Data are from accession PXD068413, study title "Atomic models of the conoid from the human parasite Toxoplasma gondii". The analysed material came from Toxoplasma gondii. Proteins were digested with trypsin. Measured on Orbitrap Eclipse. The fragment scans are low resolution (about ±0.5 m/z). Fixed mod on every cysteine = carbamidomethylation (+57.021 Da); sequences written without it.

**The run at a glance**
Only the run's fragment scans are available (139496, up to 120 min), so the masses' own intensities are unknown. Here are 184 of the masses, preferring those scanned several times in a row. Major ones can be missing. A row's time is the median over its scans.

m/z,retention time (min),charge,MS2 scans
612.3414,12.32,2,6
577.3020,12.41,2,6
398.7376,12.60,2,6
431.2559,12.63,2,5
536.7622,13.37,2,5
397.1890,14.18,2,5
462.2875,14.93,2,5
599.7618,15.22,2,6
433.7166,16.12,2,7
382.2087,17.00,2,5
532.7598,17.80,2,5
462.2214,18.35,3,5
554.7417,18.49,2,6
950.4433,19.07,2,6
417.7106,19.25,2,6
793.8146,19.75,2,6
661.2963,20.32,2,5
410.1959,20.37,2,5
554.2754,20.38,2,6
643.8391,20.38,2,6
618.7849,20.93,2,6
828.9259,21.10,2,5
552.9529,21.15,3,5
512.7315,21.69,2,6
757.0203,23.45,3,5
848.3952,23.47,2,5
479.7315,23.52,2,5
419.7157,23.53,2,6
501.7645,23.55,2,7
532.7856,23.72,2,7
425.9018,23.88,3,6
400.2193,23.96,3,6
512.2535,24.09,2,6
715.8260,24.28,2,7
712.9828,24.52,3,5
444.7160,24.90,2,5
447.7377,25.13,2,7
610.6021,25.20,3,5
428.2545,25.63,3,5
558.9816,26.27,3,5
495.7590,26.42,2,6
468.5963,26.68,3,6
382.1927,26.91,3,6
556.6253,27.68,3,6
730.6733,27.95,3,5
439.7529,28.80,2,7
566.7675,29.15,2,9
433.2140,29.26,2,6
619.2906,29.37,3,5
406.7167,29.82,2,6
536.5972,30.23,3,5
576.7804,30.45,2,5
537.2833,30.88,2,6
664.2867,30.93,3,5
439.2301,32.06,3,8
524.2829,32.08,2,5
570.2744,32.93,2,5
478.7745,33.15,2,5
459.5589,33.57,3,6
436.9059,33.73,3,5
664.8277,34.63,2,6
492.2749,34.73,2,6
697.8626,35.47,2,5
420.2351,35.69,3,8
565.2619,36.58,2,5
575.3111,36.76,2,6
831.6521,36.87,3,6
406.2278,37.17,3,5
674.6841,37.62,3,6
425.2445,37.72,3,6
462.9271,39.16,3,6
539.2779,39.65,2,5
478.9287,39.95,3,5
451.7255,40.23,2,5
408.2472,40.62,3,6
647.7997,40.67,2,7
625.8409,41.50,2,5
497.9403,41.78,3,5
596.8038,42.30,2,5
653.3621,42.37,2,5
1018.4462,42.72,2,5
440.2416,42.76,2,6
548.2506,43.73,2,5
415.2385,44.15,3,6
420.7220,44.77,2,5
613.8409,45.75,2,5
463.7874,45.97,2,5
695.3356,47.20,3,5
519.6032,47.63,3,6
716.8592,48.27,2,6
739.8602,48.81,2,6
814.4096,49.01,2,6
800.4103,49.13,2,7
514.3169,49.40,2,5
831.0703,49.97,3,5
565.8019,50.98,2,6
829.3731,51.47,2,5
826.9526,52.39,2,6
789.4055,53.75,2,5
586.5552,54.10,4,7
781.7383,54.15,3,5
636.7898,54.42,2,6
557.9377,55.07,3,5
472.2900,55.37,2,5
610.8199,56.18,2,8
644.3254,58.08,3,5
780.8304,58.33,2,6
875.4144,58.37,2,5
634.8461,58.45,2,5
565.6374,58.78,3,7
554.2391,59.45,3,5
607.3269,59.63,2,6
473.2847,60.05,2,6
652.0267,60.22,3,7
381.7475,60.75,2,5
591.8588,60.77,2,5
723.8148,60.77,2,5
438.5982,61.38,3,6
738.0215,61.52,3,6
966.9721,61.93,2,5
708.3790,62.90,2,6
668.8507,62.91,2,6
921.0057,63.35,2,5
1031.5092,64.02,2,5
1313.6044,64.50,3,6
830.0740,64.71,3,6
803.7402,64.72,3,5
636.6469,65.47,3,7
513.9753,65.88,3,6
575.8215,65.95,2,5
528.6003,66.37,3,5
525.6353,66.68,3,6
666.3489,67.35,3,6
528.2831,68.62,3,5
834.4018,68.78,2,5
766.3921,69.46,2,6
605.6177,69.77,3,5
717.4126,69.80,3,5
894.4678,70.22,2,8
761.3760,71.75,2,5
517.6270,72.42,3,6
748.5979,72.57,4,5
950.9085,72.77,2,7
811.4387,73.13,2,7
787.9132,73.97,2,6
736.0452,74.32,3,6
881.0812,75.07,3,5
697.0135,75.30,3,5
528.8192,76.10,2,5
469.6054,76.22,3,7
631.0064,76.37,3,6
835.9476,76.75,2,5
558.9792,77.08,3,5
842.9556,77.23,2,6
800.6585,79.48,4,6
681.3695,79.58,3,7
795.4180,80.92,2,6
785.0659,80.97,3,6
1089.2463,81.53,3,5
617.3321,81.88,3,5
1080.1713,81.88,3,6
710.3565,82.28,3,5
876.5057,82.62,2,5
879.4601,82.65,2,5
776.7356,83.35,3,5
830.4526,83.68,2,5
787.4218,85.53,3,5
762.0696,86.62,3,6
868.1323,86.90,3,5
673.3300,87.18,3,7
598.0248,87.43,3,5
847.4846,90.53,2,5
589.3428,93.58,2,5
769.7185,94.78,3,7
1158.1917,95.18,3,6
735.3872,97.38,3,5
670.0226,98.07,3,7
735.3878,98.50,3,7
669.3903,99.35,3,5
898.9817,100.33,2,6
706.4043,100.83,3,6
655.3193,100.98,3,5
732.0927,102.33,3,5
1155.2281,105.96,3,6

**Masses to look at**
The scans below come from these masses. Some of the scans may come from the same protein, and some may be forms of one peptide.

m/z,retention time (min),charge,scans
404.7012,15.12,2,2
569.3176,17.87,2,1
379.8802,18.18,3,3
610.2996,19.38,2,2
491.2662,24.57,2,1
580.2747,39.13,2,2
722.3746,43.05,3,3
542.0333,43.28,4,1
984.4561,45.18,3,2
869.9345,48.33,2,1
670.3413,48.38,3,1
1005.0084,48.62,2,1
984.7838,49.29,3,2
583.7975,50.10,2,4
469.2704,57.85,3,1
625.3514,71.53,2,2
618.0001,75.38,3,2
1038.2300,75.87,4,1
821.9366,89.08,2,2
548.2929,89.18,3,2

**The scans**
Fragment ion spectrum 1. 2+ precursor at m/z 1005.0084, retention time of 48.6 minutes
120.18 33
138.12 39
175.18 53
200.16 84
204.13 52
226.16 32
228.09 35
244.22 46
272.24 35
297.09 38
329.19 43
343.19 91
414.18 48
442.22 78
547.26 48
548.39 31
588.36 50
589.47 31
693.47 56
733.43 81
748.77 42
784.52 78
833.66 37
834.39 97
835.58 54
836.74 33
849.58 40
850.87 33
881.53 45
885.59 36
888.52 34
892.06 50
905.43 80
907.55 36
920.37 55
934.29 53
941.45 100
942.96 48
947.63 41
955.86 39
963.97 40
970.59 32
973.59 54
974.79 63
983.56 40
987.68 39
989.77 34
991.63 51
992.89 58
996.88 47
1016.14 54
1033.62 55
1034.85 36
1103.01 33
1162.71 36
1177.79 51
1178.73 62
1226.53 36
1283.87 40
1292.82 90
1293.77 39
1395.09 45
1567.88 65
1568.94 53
What each peak is: 120.18 (imm F); 226.16 (y2-H2O+); 244.22 (y2+); 343.19 (b3+); 442.22 (b4+); 693.47 (y7+); 784.52 (y15++); 849.58 (y8+); 920.37 (y9+); 991.63 (y10+); 1177.79 (y12+); 1292.82 (y13+); 1293.77 (y13+ iso1); 1567.88 (y15+); 1568.94 (y15+ iso1)
Peptide candidates: {"IDNVFQDGEAARPPSPAPK": "98%"}

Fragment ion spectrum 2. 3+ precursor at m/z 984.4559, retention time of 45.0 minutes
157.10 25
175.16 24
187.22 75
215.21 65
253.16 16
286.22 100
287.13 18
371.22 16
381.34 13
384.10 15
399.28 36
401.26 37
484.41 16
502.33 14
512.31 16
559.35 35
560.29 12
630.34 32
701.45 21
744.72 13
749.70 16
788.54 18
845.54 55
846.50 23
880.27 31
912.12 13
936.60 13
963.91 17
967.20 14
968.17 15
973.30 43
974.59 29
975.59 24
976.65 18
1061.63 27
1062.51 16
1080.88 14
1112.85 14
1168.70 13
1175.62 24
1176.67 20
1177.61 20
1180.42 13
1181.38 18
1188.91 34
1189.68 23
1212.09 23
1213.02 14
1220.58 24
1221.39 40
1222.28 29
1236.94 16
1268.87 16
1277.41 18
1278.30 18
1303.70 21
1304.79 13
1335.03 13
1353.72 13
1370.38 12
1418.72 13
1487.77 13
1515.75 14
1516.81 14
What each peak is: 157.10 (y1-H2O+); 175.16 (y1+); 187.22 (a2+); 215.21 (b2+); 286.22 (b3+); 381.34 (b4-H2O+); 399.28 (b4+); 401.26 (y3+); 484.41 (a5+ or y4-H2O+); 502.33 (y4+); 512.31 (b5+); 559.35 (y5+); 560.29 (y5+ iso1); 630.34 (y6+); 701.45 (y7+); 788.54 (y8+); 845.54 (y9+); 846.50 (y9+ iso1); 880.27 (b16-H2O++); 912.12 (y17++); 974.59 (y10+); 1061.63 (y11+); 1062.51 (y11+ iso1); 1112.85 (y21++); 1175.62 (y12+); 1176.67 (y12+ iso1); 1220.58 (y23++); 1277.41 (y24++); 1303.70 (y13+); 1304.79 (y13+ iso1); 1418.72 (y14+)
Peptide candidates: {"TLALLSENGTEKEM[+15.9949]DQNSEGSAAGTPER": "99%"}

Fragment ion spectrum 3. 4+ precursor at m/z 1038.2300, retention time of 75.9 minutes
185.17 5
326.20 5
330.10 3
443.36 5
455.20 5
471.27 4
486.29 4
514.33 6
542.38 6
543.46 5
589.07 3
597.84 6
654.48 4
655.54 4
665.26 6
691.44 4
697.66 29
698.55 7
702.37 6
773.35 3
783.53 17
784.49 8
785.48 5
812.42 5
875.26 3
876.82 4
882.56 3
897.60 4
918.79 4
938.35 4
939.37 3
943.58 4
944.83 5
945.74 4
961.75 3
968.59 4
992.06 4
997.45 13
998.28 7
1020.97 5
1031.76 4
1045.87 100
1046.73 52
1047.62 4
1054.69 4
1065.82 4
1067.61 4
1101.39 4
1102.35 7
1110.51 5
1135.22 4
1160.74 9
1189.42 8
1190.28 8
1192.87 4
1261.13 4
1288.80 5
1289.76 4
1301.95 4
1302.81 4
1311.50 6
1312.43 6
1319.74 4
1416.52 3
What each peak is: 185.17 (a2+); 471.27 (b4+); 542.38 (b5+); 655.54 (b6+); 697.66 (y19+++); 783.53 (y6+); 784.49 (y6+ iso1); 943.58 (b8+); 997.45 (y18++); 1045.87 (y19++); 1054.69 (y9+); 1160.74 (y21++); 1189.42 (y22++); 1288.80 (y11+); 1289.76 (y11+ iso1); 1319.74 (b11+)
Peptide candidates: {"VIEEALCQSECPLDEGTEPPSSVCSSPHSALPHLNFR": "90%"}

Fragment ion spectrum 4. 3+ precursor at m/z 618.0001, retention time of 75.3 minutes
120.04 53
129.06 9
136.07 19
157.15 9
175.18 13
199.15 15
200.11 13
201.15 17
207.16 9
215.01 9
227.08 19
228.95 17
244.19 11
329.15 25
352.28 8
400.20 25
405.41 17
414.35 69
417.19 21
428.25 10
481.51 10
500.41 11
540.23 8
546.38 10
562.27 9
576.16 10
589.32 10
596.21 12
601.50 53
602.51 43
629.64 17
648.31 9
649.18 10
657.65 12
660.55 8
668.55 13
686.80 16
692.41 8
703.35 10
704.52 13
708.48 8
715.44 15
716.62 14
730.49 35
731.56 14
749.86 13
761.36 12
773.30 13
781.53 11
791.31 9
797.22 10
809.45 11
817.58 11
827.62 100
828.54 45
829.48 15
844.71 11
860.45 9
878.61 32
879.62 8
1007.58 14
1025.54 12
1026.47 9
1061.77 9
What each peak is: 120.04 (imm F); 136.07 (imm Y); 157.15 (y1-H2O+); 175.18 (y1+); 207.16 (a2+); 414.35 (y7++); 500.41 (y4+); 540.23 (y14+++); 596.21 (y10++); 601.50 (y5+); 730.49 (y6+); 731.56 (y6+ iso1); 791.31 (b7+); 809.45 (y14++ or y7-H2O+); 827.62 (y7+); 828.54 (y7+ iso1); 878.61 (b8+); 879.62 (b8+ iso1); 1025.54 (b9+); 1026.47 (b9+ iso1); 1061.77 (y9+)
Peptide candidates: {"YADKIAESFPETILVR": "99%"}

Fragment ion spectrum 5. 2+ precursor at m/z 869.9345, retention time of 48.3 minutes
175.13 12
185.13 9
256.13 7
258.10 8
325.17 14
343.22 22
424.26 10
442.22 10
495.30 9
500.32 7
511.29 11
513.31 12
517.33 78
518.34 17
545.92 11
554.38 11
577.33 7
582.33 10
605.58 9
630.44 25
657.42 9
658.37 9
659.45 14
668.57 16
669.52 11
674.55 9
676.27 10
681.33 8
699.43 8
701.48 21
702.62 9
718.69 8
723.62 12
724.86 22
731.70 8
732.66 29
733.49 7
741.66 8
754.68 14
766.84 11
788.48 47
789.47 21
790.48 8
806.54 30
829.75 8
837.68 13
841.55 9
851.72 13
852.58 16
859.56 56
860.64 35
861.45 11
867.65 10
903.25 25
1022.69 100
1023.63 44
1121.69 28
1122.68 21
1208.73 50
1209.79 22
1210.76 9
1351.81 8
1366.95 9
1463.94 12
What each peak is: 175.13 (y1+); 258.10 (b3-H2O+); 442.22 (b5-H2O+); 500.32 (y5-NH3+); 513.31 (b6-H2O+); 517.33 (y5+); 518.34 (y5+ iso1); 630.44 (y6+); 699.43 (b8-H2O+); 701.48 (y7+); 702.62 (y7+ iso1); 723.62 (y15-H2O++); 732.66 (y15++); 788.48 (y8+); 789.47 (y8+ iso1); 841.55 (y9-H2O+); 859.56 (y9+); 860.64 (y9+ iso1); 1022.69 (y10+); 1023.63 (y10+ iso1); 1121.69 (y11+); 1122.68 (y11+ iso1); 1208.73 (y12+); 1209.79 (y12+ iso1); 1463.94 (y15+)
Peptide candidates: {"TSSPSASVYASALPASSR": "99%"}

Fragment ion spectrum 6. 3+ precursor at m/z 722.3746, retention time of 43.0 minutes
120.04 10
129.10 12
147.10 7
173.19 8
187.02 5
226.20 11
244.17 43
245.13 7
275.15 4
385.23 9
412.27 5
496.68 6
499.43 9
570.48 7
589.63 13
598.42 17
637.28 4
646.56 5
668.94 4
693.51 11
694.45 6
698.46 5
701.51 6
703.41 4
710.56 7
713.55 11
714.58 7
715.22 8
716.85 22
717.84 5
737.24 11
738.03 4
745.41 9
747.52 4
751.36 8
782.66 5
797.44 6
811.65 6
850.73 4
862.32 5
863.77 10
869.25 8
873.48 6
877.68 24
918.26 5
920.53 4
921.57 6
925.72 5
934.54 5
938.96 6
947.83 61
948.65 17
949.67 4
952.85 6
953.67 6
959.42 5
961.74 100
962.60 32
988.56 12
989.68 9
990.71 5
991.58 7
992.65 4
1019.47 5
Against scan 1, the neutral mass is about 156.10 Da heavier. Shared peaks include that scan's y2+, y7+, y9+ and y10+. Moved by the same mass: that scan's b4+ to 598.42 (b5+ here).
What each peak is: 120.04 (imm F); 129.10 (a1+ or y1-H2O+); 147.10 (y1+); 226.20 (y2-H2O+); 244.17 (y2+); 385.23 (b3+); 412.27 (y4+); 499.43 (y5+ or b4+); 589.63 (y12++); 598.42 (b5+); 693.51 (y7+); 694.45 (y7+ iso1); 716.85 (precursor-H2O+++); 737.24 (b13++); 745.41 (b6+); 873.48 (b7+); 877.68 (b16++); 920.53 (y9+); 961.74 (b18++); 988.56 (b8+); 989.68 (b8+ iso1); 991.58 (y10+); 992.65 (y10+ iso1)
Peptide candidates: {"RIDNVFQDGEAARPPSPAPK": "99%"}

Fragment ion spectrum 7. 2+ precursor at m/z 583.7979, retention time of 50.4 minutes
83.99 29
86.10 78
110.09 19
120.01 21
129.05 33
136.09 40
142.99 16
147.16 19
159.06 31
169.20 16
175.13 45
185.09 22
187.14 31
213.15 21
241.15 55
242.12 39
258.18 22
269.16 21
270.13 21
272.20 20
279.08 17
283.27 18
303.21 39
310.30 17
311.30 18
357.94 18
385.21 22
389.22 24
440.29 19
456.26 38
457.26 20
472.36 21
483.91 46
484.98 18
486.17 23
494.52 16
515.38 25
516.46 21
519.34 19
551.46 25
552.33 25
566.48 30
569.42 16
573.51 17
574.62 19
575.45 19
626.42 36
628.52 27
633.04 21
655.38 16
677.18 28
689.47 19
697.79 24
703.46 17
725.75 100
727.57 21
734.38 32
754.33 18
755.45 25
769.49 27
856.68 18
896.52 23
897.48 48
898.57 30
What each peak is: 86.10 (imm L/I); 120.01 (a1+); 136.09 (imm Y); 175.13 (y1+); 270.13 (y2-H2O+); 283.27 (a2+); 311.30 (b2+); 456.26 (y4+); 552.33 (y5-NH3+); 569.42 (y5+); 626.42 (y6+); 755.45 (y7+); 856.68 (y8+)
Peptide candidates: {"M[+15.9949]YTEGLPALR": "99%"}

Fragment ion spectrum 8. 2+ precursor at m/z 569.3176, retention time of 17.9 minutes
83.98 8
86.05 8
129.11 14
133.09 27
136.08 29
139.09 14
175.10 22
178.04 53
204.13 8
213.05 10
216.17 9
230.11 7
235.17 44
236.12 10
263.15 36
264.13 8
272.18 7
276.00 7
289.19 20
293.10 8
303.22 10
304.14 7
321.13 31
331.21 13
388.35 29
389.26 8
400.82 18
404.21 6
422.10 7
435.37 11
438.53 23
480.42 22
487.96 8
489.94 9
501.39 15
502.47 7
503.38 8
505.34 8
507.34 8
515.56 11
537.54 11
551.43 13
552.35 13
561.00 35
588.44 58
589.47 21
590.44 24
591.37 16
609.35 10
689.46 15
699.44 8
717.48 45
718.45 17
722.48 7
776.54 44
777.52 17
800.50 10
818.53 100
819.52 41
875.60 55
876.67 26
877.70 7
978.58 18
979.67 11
What each peak is: 175.10 (y1+); 235.17 (a2+); 263.15 (b2+); 303.22 (y2+); 438.53 (y8++); 487.96 (y9++); 503.38 (y4+); 590.44 (y5+); 689.46 (y6+); 776.54 (y7+); 777.52 (y7+ iso1); 875.60 (y8+); 876.67 (y8+ iso1)
Peptide candidates: {"YVVSVSAEKR": "99%"}

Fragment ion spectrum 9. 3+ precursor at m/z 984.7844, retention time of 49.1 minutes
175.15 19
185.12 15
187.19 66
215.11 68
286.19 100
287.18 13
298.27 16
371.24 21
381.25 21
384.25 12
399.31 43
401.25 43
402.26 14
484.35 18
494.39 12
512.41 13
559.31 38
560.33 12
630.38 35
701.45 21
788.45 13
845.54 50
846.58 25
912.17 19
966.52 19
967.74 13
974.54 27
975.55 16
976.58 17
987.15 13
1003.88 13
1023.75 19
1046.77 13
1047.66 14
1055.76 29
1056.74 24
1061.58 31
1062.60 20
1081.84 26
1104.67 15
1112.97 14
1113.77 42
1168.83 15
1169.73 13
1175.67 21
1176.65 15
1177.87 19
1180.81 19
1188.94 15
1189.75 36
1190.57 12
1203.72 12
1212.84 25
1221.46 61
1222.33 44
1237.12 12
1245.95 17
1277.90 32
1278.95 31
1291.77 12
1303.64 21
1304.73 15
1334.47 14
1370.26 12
Compared with scan 2, this peptide measures about 0.99 Da heavier. Shared peaks include scan 2's y9+, y10+, y11+, y12+, y13+, y17++, y21++ and y24++.
What each peak is: 175.15 (y1+); 187.19 (a2+); 215.11 (b2+); 286.19 (b3+); 381.25 (b4-H2O+); 384.25 (y3-NH3+); 399.31 (b4+); 401.25 (y3+); 402.26 (y3+ iso1); 484.35 (a5+ or y4-H2O+); 494.39 (b5-H2O+); 512.41 (b5+); 559.31 (y5+); 560.33 (y5+ iso1); 630.38 (y6+); 701.45 (y7+); 788.45 (y8+); 845.54 (y9+); 846.58 (y9+ iso1); 912.17 (y17++); 974.54 (y10+); 975.55 (y10+ iso1); 976.58 (y18++); 1055.76 (y20++); 1061.58 (y11+); 1062.60 (y11+ iso1); 1112.97 (y21++); 1175.67 (y12+); 1176.65 (y12+ iso1); 1177.87 (y22++); 1221.46 (y23++); 1277.90 (y24++); 1303.64 (y13+); 1304.73 (y13+ iso1); 1334.47 (y25++)
Peptide candidates: {"TLALLSEN[+0.9840]GTEKEM[+15.9949]DQNSEGSAAGTPER": "75%", "TLALLSENGTEKEM[+15.9949]DQN[+0.9840]SEGSAAGTPER": "10%"}

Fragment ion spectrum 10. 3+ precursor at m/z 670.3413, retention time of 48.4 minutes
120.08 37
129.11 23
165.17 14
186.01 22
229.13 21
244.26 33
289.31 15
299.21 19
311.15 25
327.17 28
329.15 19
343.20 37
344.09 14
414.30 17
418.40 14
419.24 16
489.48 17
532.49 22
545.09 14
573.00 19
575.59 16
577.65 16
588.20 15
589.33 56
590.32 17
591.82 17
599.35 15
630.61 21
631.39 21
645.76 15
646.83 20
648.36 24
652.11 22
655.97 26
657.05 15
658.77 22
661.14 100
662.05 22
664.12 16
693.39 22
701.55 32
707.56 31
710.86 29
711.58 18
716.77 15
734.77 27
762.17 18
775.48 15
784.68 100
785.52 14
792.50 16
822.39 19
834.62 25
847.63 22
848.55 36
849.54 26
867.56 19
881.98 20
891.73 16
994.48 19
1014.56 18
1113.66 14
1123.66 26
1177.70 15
Same neutral mass as scan 1, in a different charge state and at about the same time. The peaks in common include scan 1's b3+, y2+, y7+, y8+, y12+ and y15++.
What each peak is: 120.08 (imm F); 129.11 (y1-H2O+); 229.13 (b2+); 244.26 (y2+); 343.20 (b3+); 414.30 (a4+); 589.33 (b5+ or y12++); 646.83 (y13++); 658.77 (b12++); 693.39 (y7+); 707.56 (b13++); 710.86 (y14++); 784.68 (y15++); 849.54 (y8+); 1177.70 (y12+)
Peptide candidates: {"IDNVFQDGEAARPPSPAPK": "99%"}

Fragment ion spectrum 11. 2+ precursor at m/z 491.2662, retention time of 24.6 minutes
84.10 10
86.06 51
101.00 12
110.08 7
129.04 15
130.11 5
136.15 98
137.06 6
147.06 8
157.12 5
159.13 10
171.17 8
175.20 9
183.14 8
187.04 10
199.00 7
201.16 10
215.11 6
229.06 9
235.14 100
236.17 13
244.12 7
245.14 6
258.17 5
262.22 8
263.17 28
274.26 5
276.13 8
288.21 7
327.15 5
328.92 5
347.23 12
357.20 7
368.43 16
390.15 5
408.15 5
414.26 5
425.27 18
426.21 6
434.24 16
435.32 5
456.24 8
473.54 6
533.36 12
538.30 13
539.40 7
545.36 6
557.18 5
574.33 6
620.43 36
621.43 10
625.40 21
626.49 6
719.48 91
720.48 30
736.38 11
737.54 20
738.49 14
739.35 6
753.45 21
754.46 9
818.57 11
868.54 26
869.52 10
Against scan 8, this peptide measures about 156.10 Da lighter. Shared peaks include that scan's b2+. Shifted by that mass: that scan's y2+ to 147.06 (y1+ here), y4+ to 347.23 (y3+ here), y5+ to 434.24 (y4+ here), y6+ to 533.36 (y5+ here), y7+ to 620.43 (y6+ here).
What each peak is: 147.06 (y1+); 235.14 (a2+); 263.17 (b2+); 276.13 (y2+); 347.23 (y3+); 434.24 (y4+); 435.32 (y4+ iso1); 533.36 (y5+); 620.43 (y6+); 621.43 (y6+ iso1); 719.48 (y7+); 720.48 (y7+ iso1); 818.57 (y8+)
Peptide candidates: {"YVVSVSAEK": "99%"}

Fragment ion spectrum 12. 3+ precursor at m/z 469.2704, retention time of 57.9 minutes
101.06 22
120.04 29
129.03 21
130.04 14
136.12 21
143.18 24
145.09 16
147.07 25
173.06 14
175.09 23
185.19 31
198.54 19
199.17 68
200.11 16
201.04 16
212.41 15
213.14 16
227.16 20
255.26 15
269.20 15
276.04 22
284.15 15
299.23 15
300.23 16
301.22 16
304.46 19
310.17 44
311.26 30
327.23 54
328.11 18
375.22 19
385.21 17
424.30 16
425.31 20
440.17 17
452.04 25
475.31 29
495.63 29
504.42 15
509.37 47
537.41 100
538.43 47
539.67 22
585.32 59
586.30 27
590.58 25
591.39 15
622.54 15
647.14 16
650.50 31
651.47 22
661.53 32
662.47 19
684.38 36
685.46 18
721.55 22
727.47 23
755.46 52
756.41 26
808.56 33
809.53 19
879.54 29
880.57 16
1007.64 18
What each peak is: 120.04 (imm F); 175.09 (y1+); 199.17 (a2+); 227.16 (b2+); 475.31 (y4+); 504.42 (y8++); 509.37 (b5-H2O+); 590.58 (y10++); 647.14 (y11++); 661.53 (y5+); 808.56 (y6+); 809.53 (y6+ iso1); 879.54 (y7+); 880.57 (y7+ iso1); 1007.64 (y8+)
Peptide candidates: {"LLTAQAFWTAKR": "99%"}

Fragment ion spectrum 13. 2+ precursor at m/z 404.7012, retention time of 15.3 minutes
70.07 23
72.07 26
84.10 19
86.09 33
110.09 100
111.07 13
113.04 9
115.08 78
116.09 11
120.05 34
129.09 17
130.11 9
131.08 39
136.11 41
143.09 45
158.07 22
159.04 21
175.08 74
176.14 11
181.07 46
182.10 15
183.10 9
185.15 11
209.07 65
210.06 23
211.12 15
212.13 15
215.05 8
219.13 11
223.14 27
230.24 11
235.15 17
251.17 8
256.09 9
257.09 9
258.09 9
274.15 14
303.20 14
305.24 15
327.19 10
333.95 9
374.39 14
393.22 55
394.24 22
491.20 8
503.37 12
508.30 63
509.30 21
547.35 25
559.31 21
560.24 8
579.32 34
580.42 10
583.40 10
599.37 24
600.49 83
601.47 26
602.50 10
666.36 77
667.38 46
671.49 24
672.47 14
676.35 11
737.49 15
What each peak is: 115.08 (a2+); 120.05 (imm F); 143.09 (b2+); 158.07 (y1-NH3+); 175.08 (y1+); 230.24 (b3+); 393.22 (y3+); 491.20 (y4-NH3+); 508.30 (y4+); 509.30 (y4+ iso1); 579.32 (y5+); 580.42 (y5+ iso1); 666.36 (y6+); 737.49 (y7+)
Peptide candidates: {"AASADAFR": "99%"}

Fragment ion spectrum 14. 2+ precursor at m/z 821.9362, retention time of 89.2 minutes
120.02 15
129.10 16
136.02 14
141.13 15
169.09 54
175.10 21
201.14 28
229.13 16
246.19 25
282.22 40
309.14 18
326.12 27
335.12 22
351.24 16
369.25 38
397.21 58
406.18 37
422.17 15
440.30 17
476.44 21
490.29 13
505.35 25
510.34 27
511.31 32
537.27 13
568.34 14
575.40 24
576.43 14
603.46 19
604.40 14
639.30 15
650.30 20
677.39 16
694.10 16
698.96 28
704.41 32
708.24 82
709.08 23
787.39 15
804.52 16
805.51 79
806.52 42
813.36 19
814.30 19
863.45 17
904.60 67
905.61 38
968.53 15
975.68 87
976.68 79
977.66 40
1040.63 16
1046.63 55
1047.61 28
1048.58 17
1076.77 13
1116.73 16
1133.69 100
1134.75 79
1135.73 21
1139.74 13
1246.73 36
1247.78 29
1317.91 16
What each peak is: 175.10 (y1+); 201.14 (a2+); 229.13 (b2+); 246.19 (y2+); 326.12 (b3+); 369.25 (a4+); 397.21 (b4+); 476.44 (y4+); 510.34 (b5+); 575.40 (y5+); 704.41 (y6+); 708.24 (y14++); 787.39 (y7-H2O+); 805.51 (y7+); 806.52 (y7+ iso1); 904.60 (y8+); 905.61 (y8+ iso1); 975.68 (y9+); 1040.63 (a11+); 1046.63 (y10+); 1047.61 (y10+ iso1); 1133.69 (y11+); 1134.75 (y11+ iso1); 1139.74 (a12+); 1246.73 (y12+); 1247.78 (y12+ iso1); 1317.91 (y13+)
Peptide candidates: {"DLPALSAAVTEVTEAR": "99%"}

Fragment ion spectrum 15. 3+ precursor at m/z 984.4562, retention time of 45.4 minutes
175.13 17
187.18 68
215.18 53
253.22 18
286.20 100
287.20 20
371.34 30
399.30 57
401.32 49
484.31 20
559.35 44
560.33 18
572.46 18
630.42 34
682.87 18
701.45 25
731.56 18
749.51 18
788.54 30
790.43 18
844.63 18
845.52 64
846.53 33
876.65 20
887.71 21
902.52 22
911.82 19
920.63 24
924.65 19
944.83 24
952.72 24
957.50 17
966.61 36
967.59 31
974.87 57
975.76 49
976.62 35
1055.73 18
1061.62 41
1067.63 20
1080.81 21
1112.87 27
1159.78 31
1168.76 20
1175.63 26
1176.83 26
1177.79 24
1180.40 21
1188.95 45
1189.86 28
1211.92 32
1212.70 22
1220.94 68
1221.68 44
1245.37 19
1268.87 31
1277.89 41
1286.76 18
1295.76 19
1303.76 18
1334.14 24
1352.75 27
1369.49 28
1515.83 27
Same precursor as scan 2 and at about the same time. Recurring here: scan 2's y8+, y9+, y11+, y12+, y13+, y17++, y21++ and y23++.
What each peak is: 175.13 (y1+); 187.18 (a2+); 215.18 (b2+); 286.20 (b3+); 371.34 (a4+); 399.30 (b4+); 401.32 (y3+); 484.31 (y4-H2O+); 559.35 (y5+); 560.33 (y5+ iso1); 630.42 (y6+); 701.45 (y7+); 788.54 (y8+); 845.52 (y9+); 846.53 (y9+ iso1); 911.82 (y17++); 957.50 (y10-NH3+); 1055.73 (y20++); 1061.62 (y11+); 1112.87 (y21++); 1175.63 (y12+); 1220.94 (y23++); 1303.76 (y13+); 1369.49 (y26++); 1515.83 (b14-H2O+)
Peptide candidates: {"TLALLSENGTEKEM[+15.9949]DQNSEGSAAGTPER": "99%"}

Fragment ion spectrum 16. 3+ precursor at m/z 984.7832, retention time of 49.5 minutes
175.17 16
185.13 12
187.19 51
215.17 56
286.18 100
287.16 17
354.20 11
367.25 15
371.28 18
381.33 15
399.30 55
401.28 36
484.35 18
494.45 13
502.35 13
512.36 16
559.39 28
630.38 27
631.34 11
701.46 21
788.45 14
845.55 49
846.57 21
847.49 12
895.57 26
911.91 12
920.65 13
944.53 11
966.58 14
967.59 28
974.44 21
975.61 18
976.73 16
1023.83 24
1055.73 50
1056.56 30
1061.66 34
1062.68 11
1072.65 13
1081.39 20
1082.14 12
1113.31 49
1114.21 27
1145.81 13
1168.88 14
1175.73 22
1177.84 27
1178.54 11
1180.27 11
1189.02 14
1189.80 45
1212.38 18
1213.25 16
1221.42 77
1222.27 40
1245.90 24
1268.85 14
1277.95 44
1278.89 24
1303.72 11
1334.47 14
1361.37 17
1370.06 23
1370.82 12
Relative to scan 15, this peptide measures about 0.98 Da heavier. Shared peaks include scan 15's y9+, y11+, y12+, y13+, y17++, y20++, y21++ and y23++.
What each peak is: 175.17 (y1+); 187.19 (a2+); 215.17 (b2+); 286.18 (b3+); 371.28 (a4+); 381.33 (b4-H2O+); 399.30 (b4+); 401.28 (y3+); 484.35 (y4-H2O+); 494.45 (b5-H2O+); 502.35 (y4+); 512.36 (b5+); 559.39 (y5+); 630.38 (y6+); 631.34 (y6+ iso1); 701.46 (y7+); 788.45 (y8+); 845.55 (y9+); 846.57 (y9+ iso1); 911.91 (y17++); 967.59 (y18-H2O++); 974.44 (y10+); 1055.73 (y20++); 1061.66 (y11+); 1062.68 (y11+ iso1); 1113.31 (y21++); 1175.73 (y12+); 1177.84 (y22++); 1221.42 (y23++); 1277.95 (y24++); 1303.72 (y13+); 1334.47 (y25++); 1370.06 (y26++)
Peptide candidates: {"TLALLSEN[+0.9840]GTEKEM[+15.9949]DQNSEGSAAGTPER": "90%"}

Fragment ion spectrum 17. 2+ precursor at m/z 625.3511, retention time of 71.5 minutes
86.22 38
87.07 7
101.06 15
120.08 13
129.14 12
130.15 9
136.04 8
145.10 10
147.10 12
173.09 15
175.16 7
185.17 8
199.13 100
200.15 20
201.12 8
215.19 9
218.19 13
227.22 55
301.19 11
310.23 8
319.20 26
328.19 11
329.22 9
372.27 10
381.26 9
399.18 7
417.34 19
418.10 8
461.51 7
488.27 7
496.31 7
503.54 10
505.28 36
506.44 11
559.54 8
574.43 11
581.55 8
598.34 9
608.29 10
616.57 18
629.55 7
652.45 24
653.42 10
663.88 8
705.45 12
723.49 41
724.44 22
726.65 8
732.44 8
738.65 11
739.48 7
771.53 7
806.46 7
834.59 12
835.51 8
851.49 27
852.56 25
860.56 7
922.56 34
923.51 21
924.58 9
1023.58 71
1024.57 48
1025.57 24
Relative to scan 12, this peptide measures about 156.10 Da lighter. Recurring here: scan 12's b2+. Shifted by that mass: scan 12's y4+ to 319.20 (y3+ here), y5+ to 505.28 (y4+ here), y6+ to 652.45 (y5+ here), y7+ to 723.49 (y6+ here), y8+ to 851.49 (y7+ here).
What each peak is: 120.08 (imm F); 129.14 (y1-H2O+); 147.10 (y1+); 199.13 (a2+); 218.19 (y2+); 227.22 (b2+); 301.19 (y3-H2O+); 310.23 (b3-H2O+); 319.20 (y3+); 328.19 (b3+); 381.26 (b4-H2O+); 399.18 (b4+); 488.27 (y4-NH3+); 505.28 (y4+); 506.44 (y4+ iso1); 598.34 (b6+); 616.57 (precursor-H2O++); 652.45 (y5+); 653.42 (y5+ iso1); 705.45 (y6-H2O+); 723.49 (y6+); 724.44 (y6+ iso1); 851.49 (y7+); 922.56 (y8+); 923.51 (y8+ iso1); 1023.58 (y9+); 1024.57 (y9+ iso1)
Peptide candidates: {"LLTAQAFWTAK": "99%"}

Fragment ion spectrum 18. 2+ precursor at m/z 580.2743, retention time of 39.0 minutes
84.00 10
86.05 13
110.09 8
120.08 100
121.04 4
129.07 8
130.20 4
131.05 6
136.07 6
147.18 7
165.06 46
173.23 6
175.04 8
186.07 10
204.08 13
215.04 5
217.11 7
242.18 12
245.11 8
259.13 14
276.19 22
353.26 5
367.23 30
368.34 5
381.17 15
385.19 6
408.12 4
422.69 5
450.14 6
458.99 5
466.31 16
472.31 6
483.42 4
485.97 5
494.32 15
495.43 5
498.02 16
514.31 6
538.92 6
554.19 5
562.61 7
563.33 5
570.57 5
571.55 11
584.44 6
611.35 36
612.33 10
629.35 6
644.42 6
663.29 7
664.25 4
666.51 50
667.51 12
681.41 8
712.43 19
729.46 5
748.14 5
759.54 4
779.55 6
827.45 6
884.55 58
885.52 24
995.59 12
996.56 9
What each peak is: 129.07 (y1-H2O+); 136.07 (imm Y); 147.18 (y1+); 186.07 (y2-H2O+); 204.08 (y2+); 259.13 (b2-NH3+); 276.19 (b2+); 367.23 (y3+); 368.34 (y3+ iso1); 498.02 (y9-H2O++); 514.31 (y4+); 571.55 (precursor-H2O++); 611.35 (y5+); 612.33 (y5+ iso1); 629.35 (b6-NH3+); 712.43 (y6+); 827.45 (y7+); 884.55 (y8+); 885.52 (y8+ iso1); 995.59 (y9-NH3+ or b9-H2O+)
Peptide candidates: {"FQGDTPFYGK": "99%"}

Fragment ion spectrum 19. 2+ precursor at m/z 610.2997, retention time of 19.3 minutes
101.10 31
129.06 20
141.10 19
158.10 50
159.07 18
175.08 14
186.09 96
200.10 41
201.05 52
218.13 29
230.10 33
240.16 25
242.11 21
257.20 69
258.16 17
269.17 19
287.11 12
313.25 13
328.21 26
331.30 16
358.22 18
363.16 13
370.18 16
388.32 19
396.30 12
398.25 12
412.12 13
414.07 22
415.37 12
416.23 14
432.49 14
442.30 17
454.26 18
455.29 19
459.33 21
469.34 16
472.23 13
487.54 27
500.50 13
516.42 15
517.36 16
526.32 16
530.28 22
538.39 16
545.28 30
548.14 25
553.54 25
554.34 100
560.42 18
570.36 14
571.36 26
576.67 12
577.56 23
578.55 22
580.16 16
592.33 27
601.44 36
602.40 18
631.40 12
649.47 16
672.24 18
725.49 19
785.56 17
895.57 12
What each peak is: 158.10 (a2+); 186.09 (b2+); 200.10 (y2-H2O+); 218.13 (y2+); 240.16 (b3-NH3+); 257.20 (b3+); 328.21 (b4+); 358.22 (y4-H2O+); 398.25 (b5-NH3+); 415.37 (b5+); 454.26 (b6-H2O+); 455.29 (b6-NH3+); 472.23 (b6+); 530.28 (y6-H2O+); 571.36 (b7+); 601.44 (precursor-H2O++); 649.47 (y7+)
Peptide candidates: {"NAAASGVTATGTQA": "99%"}

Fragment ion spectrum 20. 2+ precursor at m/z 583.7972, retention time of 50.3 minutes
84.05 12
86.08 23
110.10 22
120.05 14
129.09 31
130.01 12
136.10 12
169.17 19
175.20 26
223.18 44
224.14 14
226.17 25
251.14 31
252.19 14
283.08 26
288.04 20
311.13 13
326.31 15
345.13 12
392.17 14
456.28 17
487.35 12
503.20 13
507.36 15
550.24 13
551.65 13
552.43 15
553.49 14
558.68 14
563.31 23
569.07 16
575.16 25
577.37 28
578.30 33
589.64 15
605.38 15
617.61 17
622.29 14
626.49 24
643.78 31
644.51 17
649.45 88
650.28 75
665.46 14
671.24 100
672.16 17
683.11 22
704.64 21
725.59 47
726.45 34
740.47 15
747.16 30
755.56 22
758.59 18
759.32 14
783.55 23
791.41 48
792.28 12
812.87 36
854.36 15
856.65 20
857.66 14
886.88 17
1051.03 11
Same precursor as scan 7 and at about the same time. Shared peaks include that scan's b2+, y1+, y4+, y6+, y7+ and y8+.
What each peak is: 86.08 (imm L/I); 120.05 (a1+); 136.10 (imm Y); 175.20 (y1+); 283.08 (a2+); 288.04 (y2+); 311.13 (b2+); 456.28 (y4+); 552.43 (y5-NH3+); 575.16 (precursor-H2O++); 626.49 (y6+); 755.56 (y7+); 856.65 (y8+); 857.66 (y8+ iso1)
Peptide candidates: {"M[+15.9949]YTEGLPALR": "90%"}

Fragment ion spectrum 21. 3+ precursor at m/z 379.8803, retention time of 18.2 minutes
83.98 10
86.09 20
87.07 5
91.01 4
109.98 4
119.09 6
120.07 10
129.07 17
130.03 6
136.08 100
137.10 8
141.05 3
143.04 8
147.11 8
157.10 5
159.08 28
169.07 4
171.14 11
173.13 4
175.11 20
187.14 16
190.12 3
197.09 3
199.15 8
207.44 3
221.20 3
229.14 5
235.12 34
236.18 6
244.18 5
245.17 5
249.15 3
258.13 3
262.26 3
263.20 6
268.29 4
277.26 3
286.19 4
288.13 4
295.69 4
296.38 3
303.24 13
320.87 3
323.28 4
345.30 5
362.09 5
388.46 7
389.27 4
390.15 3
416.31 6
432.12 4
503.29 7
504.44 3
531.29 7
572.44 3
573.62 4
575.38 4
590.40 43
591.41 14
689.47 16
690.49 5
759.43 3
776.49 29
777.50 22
The same neutral mass as scan 8, in a different charge state and at about the same time. Recurring here: that scan's b2+, y1+, y2+, y4+, y5+, y6+ and y7+.
What each peak is: 136.08 (imm Y); 175.11 (y1+); 235.12 (a2+); 263.20 (b2+); 295.69 (y5++); 303.24 (y2+); 503.29 (y4+); 590.40 (y5+); 591.41 (y5+ iso1); 689.47 (y6+); 690.49 (y6+ iso1); 776.49 (y7+)
Peptide candidates: {"YVVSVSAEKR": "99%"}

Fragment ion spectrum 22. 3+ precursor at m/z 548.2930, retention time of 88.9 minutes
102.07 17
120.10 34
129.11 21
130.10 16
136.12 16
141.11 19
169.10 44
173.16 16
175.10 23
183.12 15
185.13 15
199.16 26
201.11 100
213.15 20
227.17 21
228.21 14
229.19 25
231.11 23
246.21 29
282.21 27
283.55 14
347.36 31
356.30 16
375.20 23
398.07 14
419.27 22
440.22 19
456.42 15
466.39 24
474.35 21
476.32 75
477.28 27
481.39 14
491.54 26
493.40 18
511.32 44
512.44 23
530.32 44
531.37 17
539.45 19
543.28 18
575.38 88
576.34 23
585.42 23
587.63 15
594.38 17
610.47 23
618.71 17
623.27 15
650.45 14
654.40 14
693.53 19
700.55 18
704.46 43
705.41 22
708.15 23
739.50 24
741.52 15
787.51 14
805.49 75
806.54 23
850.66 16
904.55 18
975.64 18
Same neutral mass as scan 14, in a different charge state and at about the same time. Recurring here: that scan's y2+, y4+, y5+, y6+, y7+, y8+, y9+ and y14++.
What each peak is: 175.10 (y1+); 201.11 (a2+); 229.19 (b2+); 246.21 (y2+); 375.20 (y3+); 476.32 (y4+); 477.28 (y4+ iso1); 575.38 (y5+); 576.34 (y5+ iso1); 650.45 (b7-H2O+ or y13-H2O++); 704.46 (y6+); 705.41 (y6+ iso1); 708.15 (y14++); 739.50 (b8+); 787.51 (y7-H2O+); 805.49 (y7+); 806.54 (y7+ iso1); 904.55 (y8+); 975.64 (y9+)
Peptide candidates: {"DLPALSAAVTEVTEAR": "99%"}

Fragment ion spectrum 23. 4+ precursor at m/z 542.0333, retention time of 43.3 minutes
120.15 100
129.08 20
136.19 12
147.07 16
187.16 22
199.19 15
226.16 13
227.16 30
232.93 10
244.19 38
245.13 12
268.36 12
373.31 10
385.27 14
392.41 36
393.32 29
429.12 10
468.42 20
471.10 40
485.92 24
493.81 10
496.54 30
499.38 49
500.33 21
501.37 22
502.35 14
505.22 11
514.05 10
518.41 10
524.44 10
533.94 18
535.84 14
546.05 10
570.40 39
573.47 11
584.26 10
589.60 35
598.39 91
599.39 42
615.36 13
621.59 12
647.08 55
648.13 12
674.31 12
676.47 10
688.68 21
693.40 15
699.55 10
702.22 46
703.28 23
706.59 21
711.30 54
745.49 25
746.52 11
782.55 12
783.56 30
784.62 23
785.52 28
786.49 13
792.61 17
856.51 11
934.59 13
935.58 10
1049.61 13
The same neutral mass as scan 6, in a different charge state and at about the same time. Recurring here: that scan's b3+, b5+, b6+, y1+, y2+, y7+ and y12++.
What each peak is: 120.15 (imm F); 147.07 (y1+); 227.16 (y2-NH3+); 244.19 (y2+); 373.31 (b6++); 385.27 (b3+); 496.54 (y10++); 499.38 (y5+ or b4+); 570.40 (a5+); 589.60 (y12++); 598.39 (b5+); 599.39 (b5+ iso1); 647.08 (y13++); 676.47 (y7-NH3+); 693.40 (y7+); 711.30 (y14++); 745.49 (b6+); 746.52 (b6+ iso1); 785.52 (b14++); 856.51 (b7-NH3+)
Peptide candidates: {"RIDNVFQDGEAARPPSPAPK": "99%"}

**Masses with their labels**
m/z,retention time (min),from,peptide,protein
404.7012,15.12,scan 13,AASADAFR,Uncharacterized protein (A0A7J6JVL1)
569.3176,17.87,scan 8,YVVSVSAEKR,Uncharacterized protein (A0A7J6JVL1)
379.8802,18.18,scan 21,YVVSVSAEKR,Uncharacterized protein (A0A7J6JVL1)
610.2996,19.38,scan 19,NAAASGVTATGTQA,Uncharacterized protein (A0A7J6JVL1)
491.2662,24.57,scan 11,YVVSVSAEK,Uncharacterized protein (A0A7J6JVL1)
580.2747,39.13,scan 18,FQGDTPFYGK,Uncharacterized protein (A0A7J6JVL1)
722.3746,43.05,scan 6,RIDNVFQDGEAARPPSPAPK,Uncharacterized protein (A0A7J6JVL1)
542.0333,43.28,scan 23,RIDNVFQDGEAARPPSPAPK,Uncharacterized protein (A0A7J6JVL1)
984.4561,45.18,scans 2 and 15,TLALLSENGTEKEM[+15.9949]DQNSEGSAAGTPER,Uncharacterized protein (A0A7J6JVL1)
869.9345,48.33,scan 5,TSSPSASVYASALPASSR,Uncharacterized protein (A0A7J6JVL1)
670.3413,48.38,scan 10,IDNVFQDGEAARPPSPAPK,Uncharacterized protein (A0A7J6JVL1)
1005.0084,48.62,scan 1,IDNVFQDGEAARPPSPAPK,Uncharacterized protein (A0A7J6JVL1)
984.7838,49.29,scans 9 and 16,TLALLSEN[+0.9840]GTEKEM[+15.9949]DQNSEGSAAGTPER,Uncharacterized protein (A0A7J6JVL1)
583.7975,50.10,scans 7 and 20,M[+15.9949]YTEGLPALR,Uncharacterized protein (A0A7J6JVL1)
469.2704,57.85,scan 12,LLTAQAFWTAKR,Uncharacterized protein (A0A7J6JVL1)
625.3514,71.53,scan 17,LLTAQAFWTAK,Uncharacterized protein (A0A7J6JVL1)
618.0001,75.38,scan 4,YADKIAESFPETILVR,Uncharacterized protein (A0A7J6JVL1)
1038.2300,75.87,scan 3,VIEEALCQSECPLDEGTEPPSSVCSSPHSALPHLNFR,Uncharacterized protein (A0A7J6JVL1)
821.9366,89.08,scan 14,DLPALSAAVTEVTEAR,Uncharacterized protein (A0A7J6JVL1)
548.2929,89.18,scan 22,DLPALSAAVTEVTEAR,Uncharacterized protein (A0A7J6JVL1)

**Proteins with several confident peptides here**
- Scans 1, 2, 3, 4, 5, 6, 7, 8, 9, 10, 11, 12, 13, 14, 15, 16, 17, 18, 19, 20, 21, 22 and 23: 15 peptides of Uncharacterized protein (TGRH88_065160, A0A7J6JVL1). These scans cover residues 108-125, 155-164, 167-176, 256-265, 272-287, 302-338, 357-376, 409-436, 493-512, 559-574 and 642-655 of its 655 residues.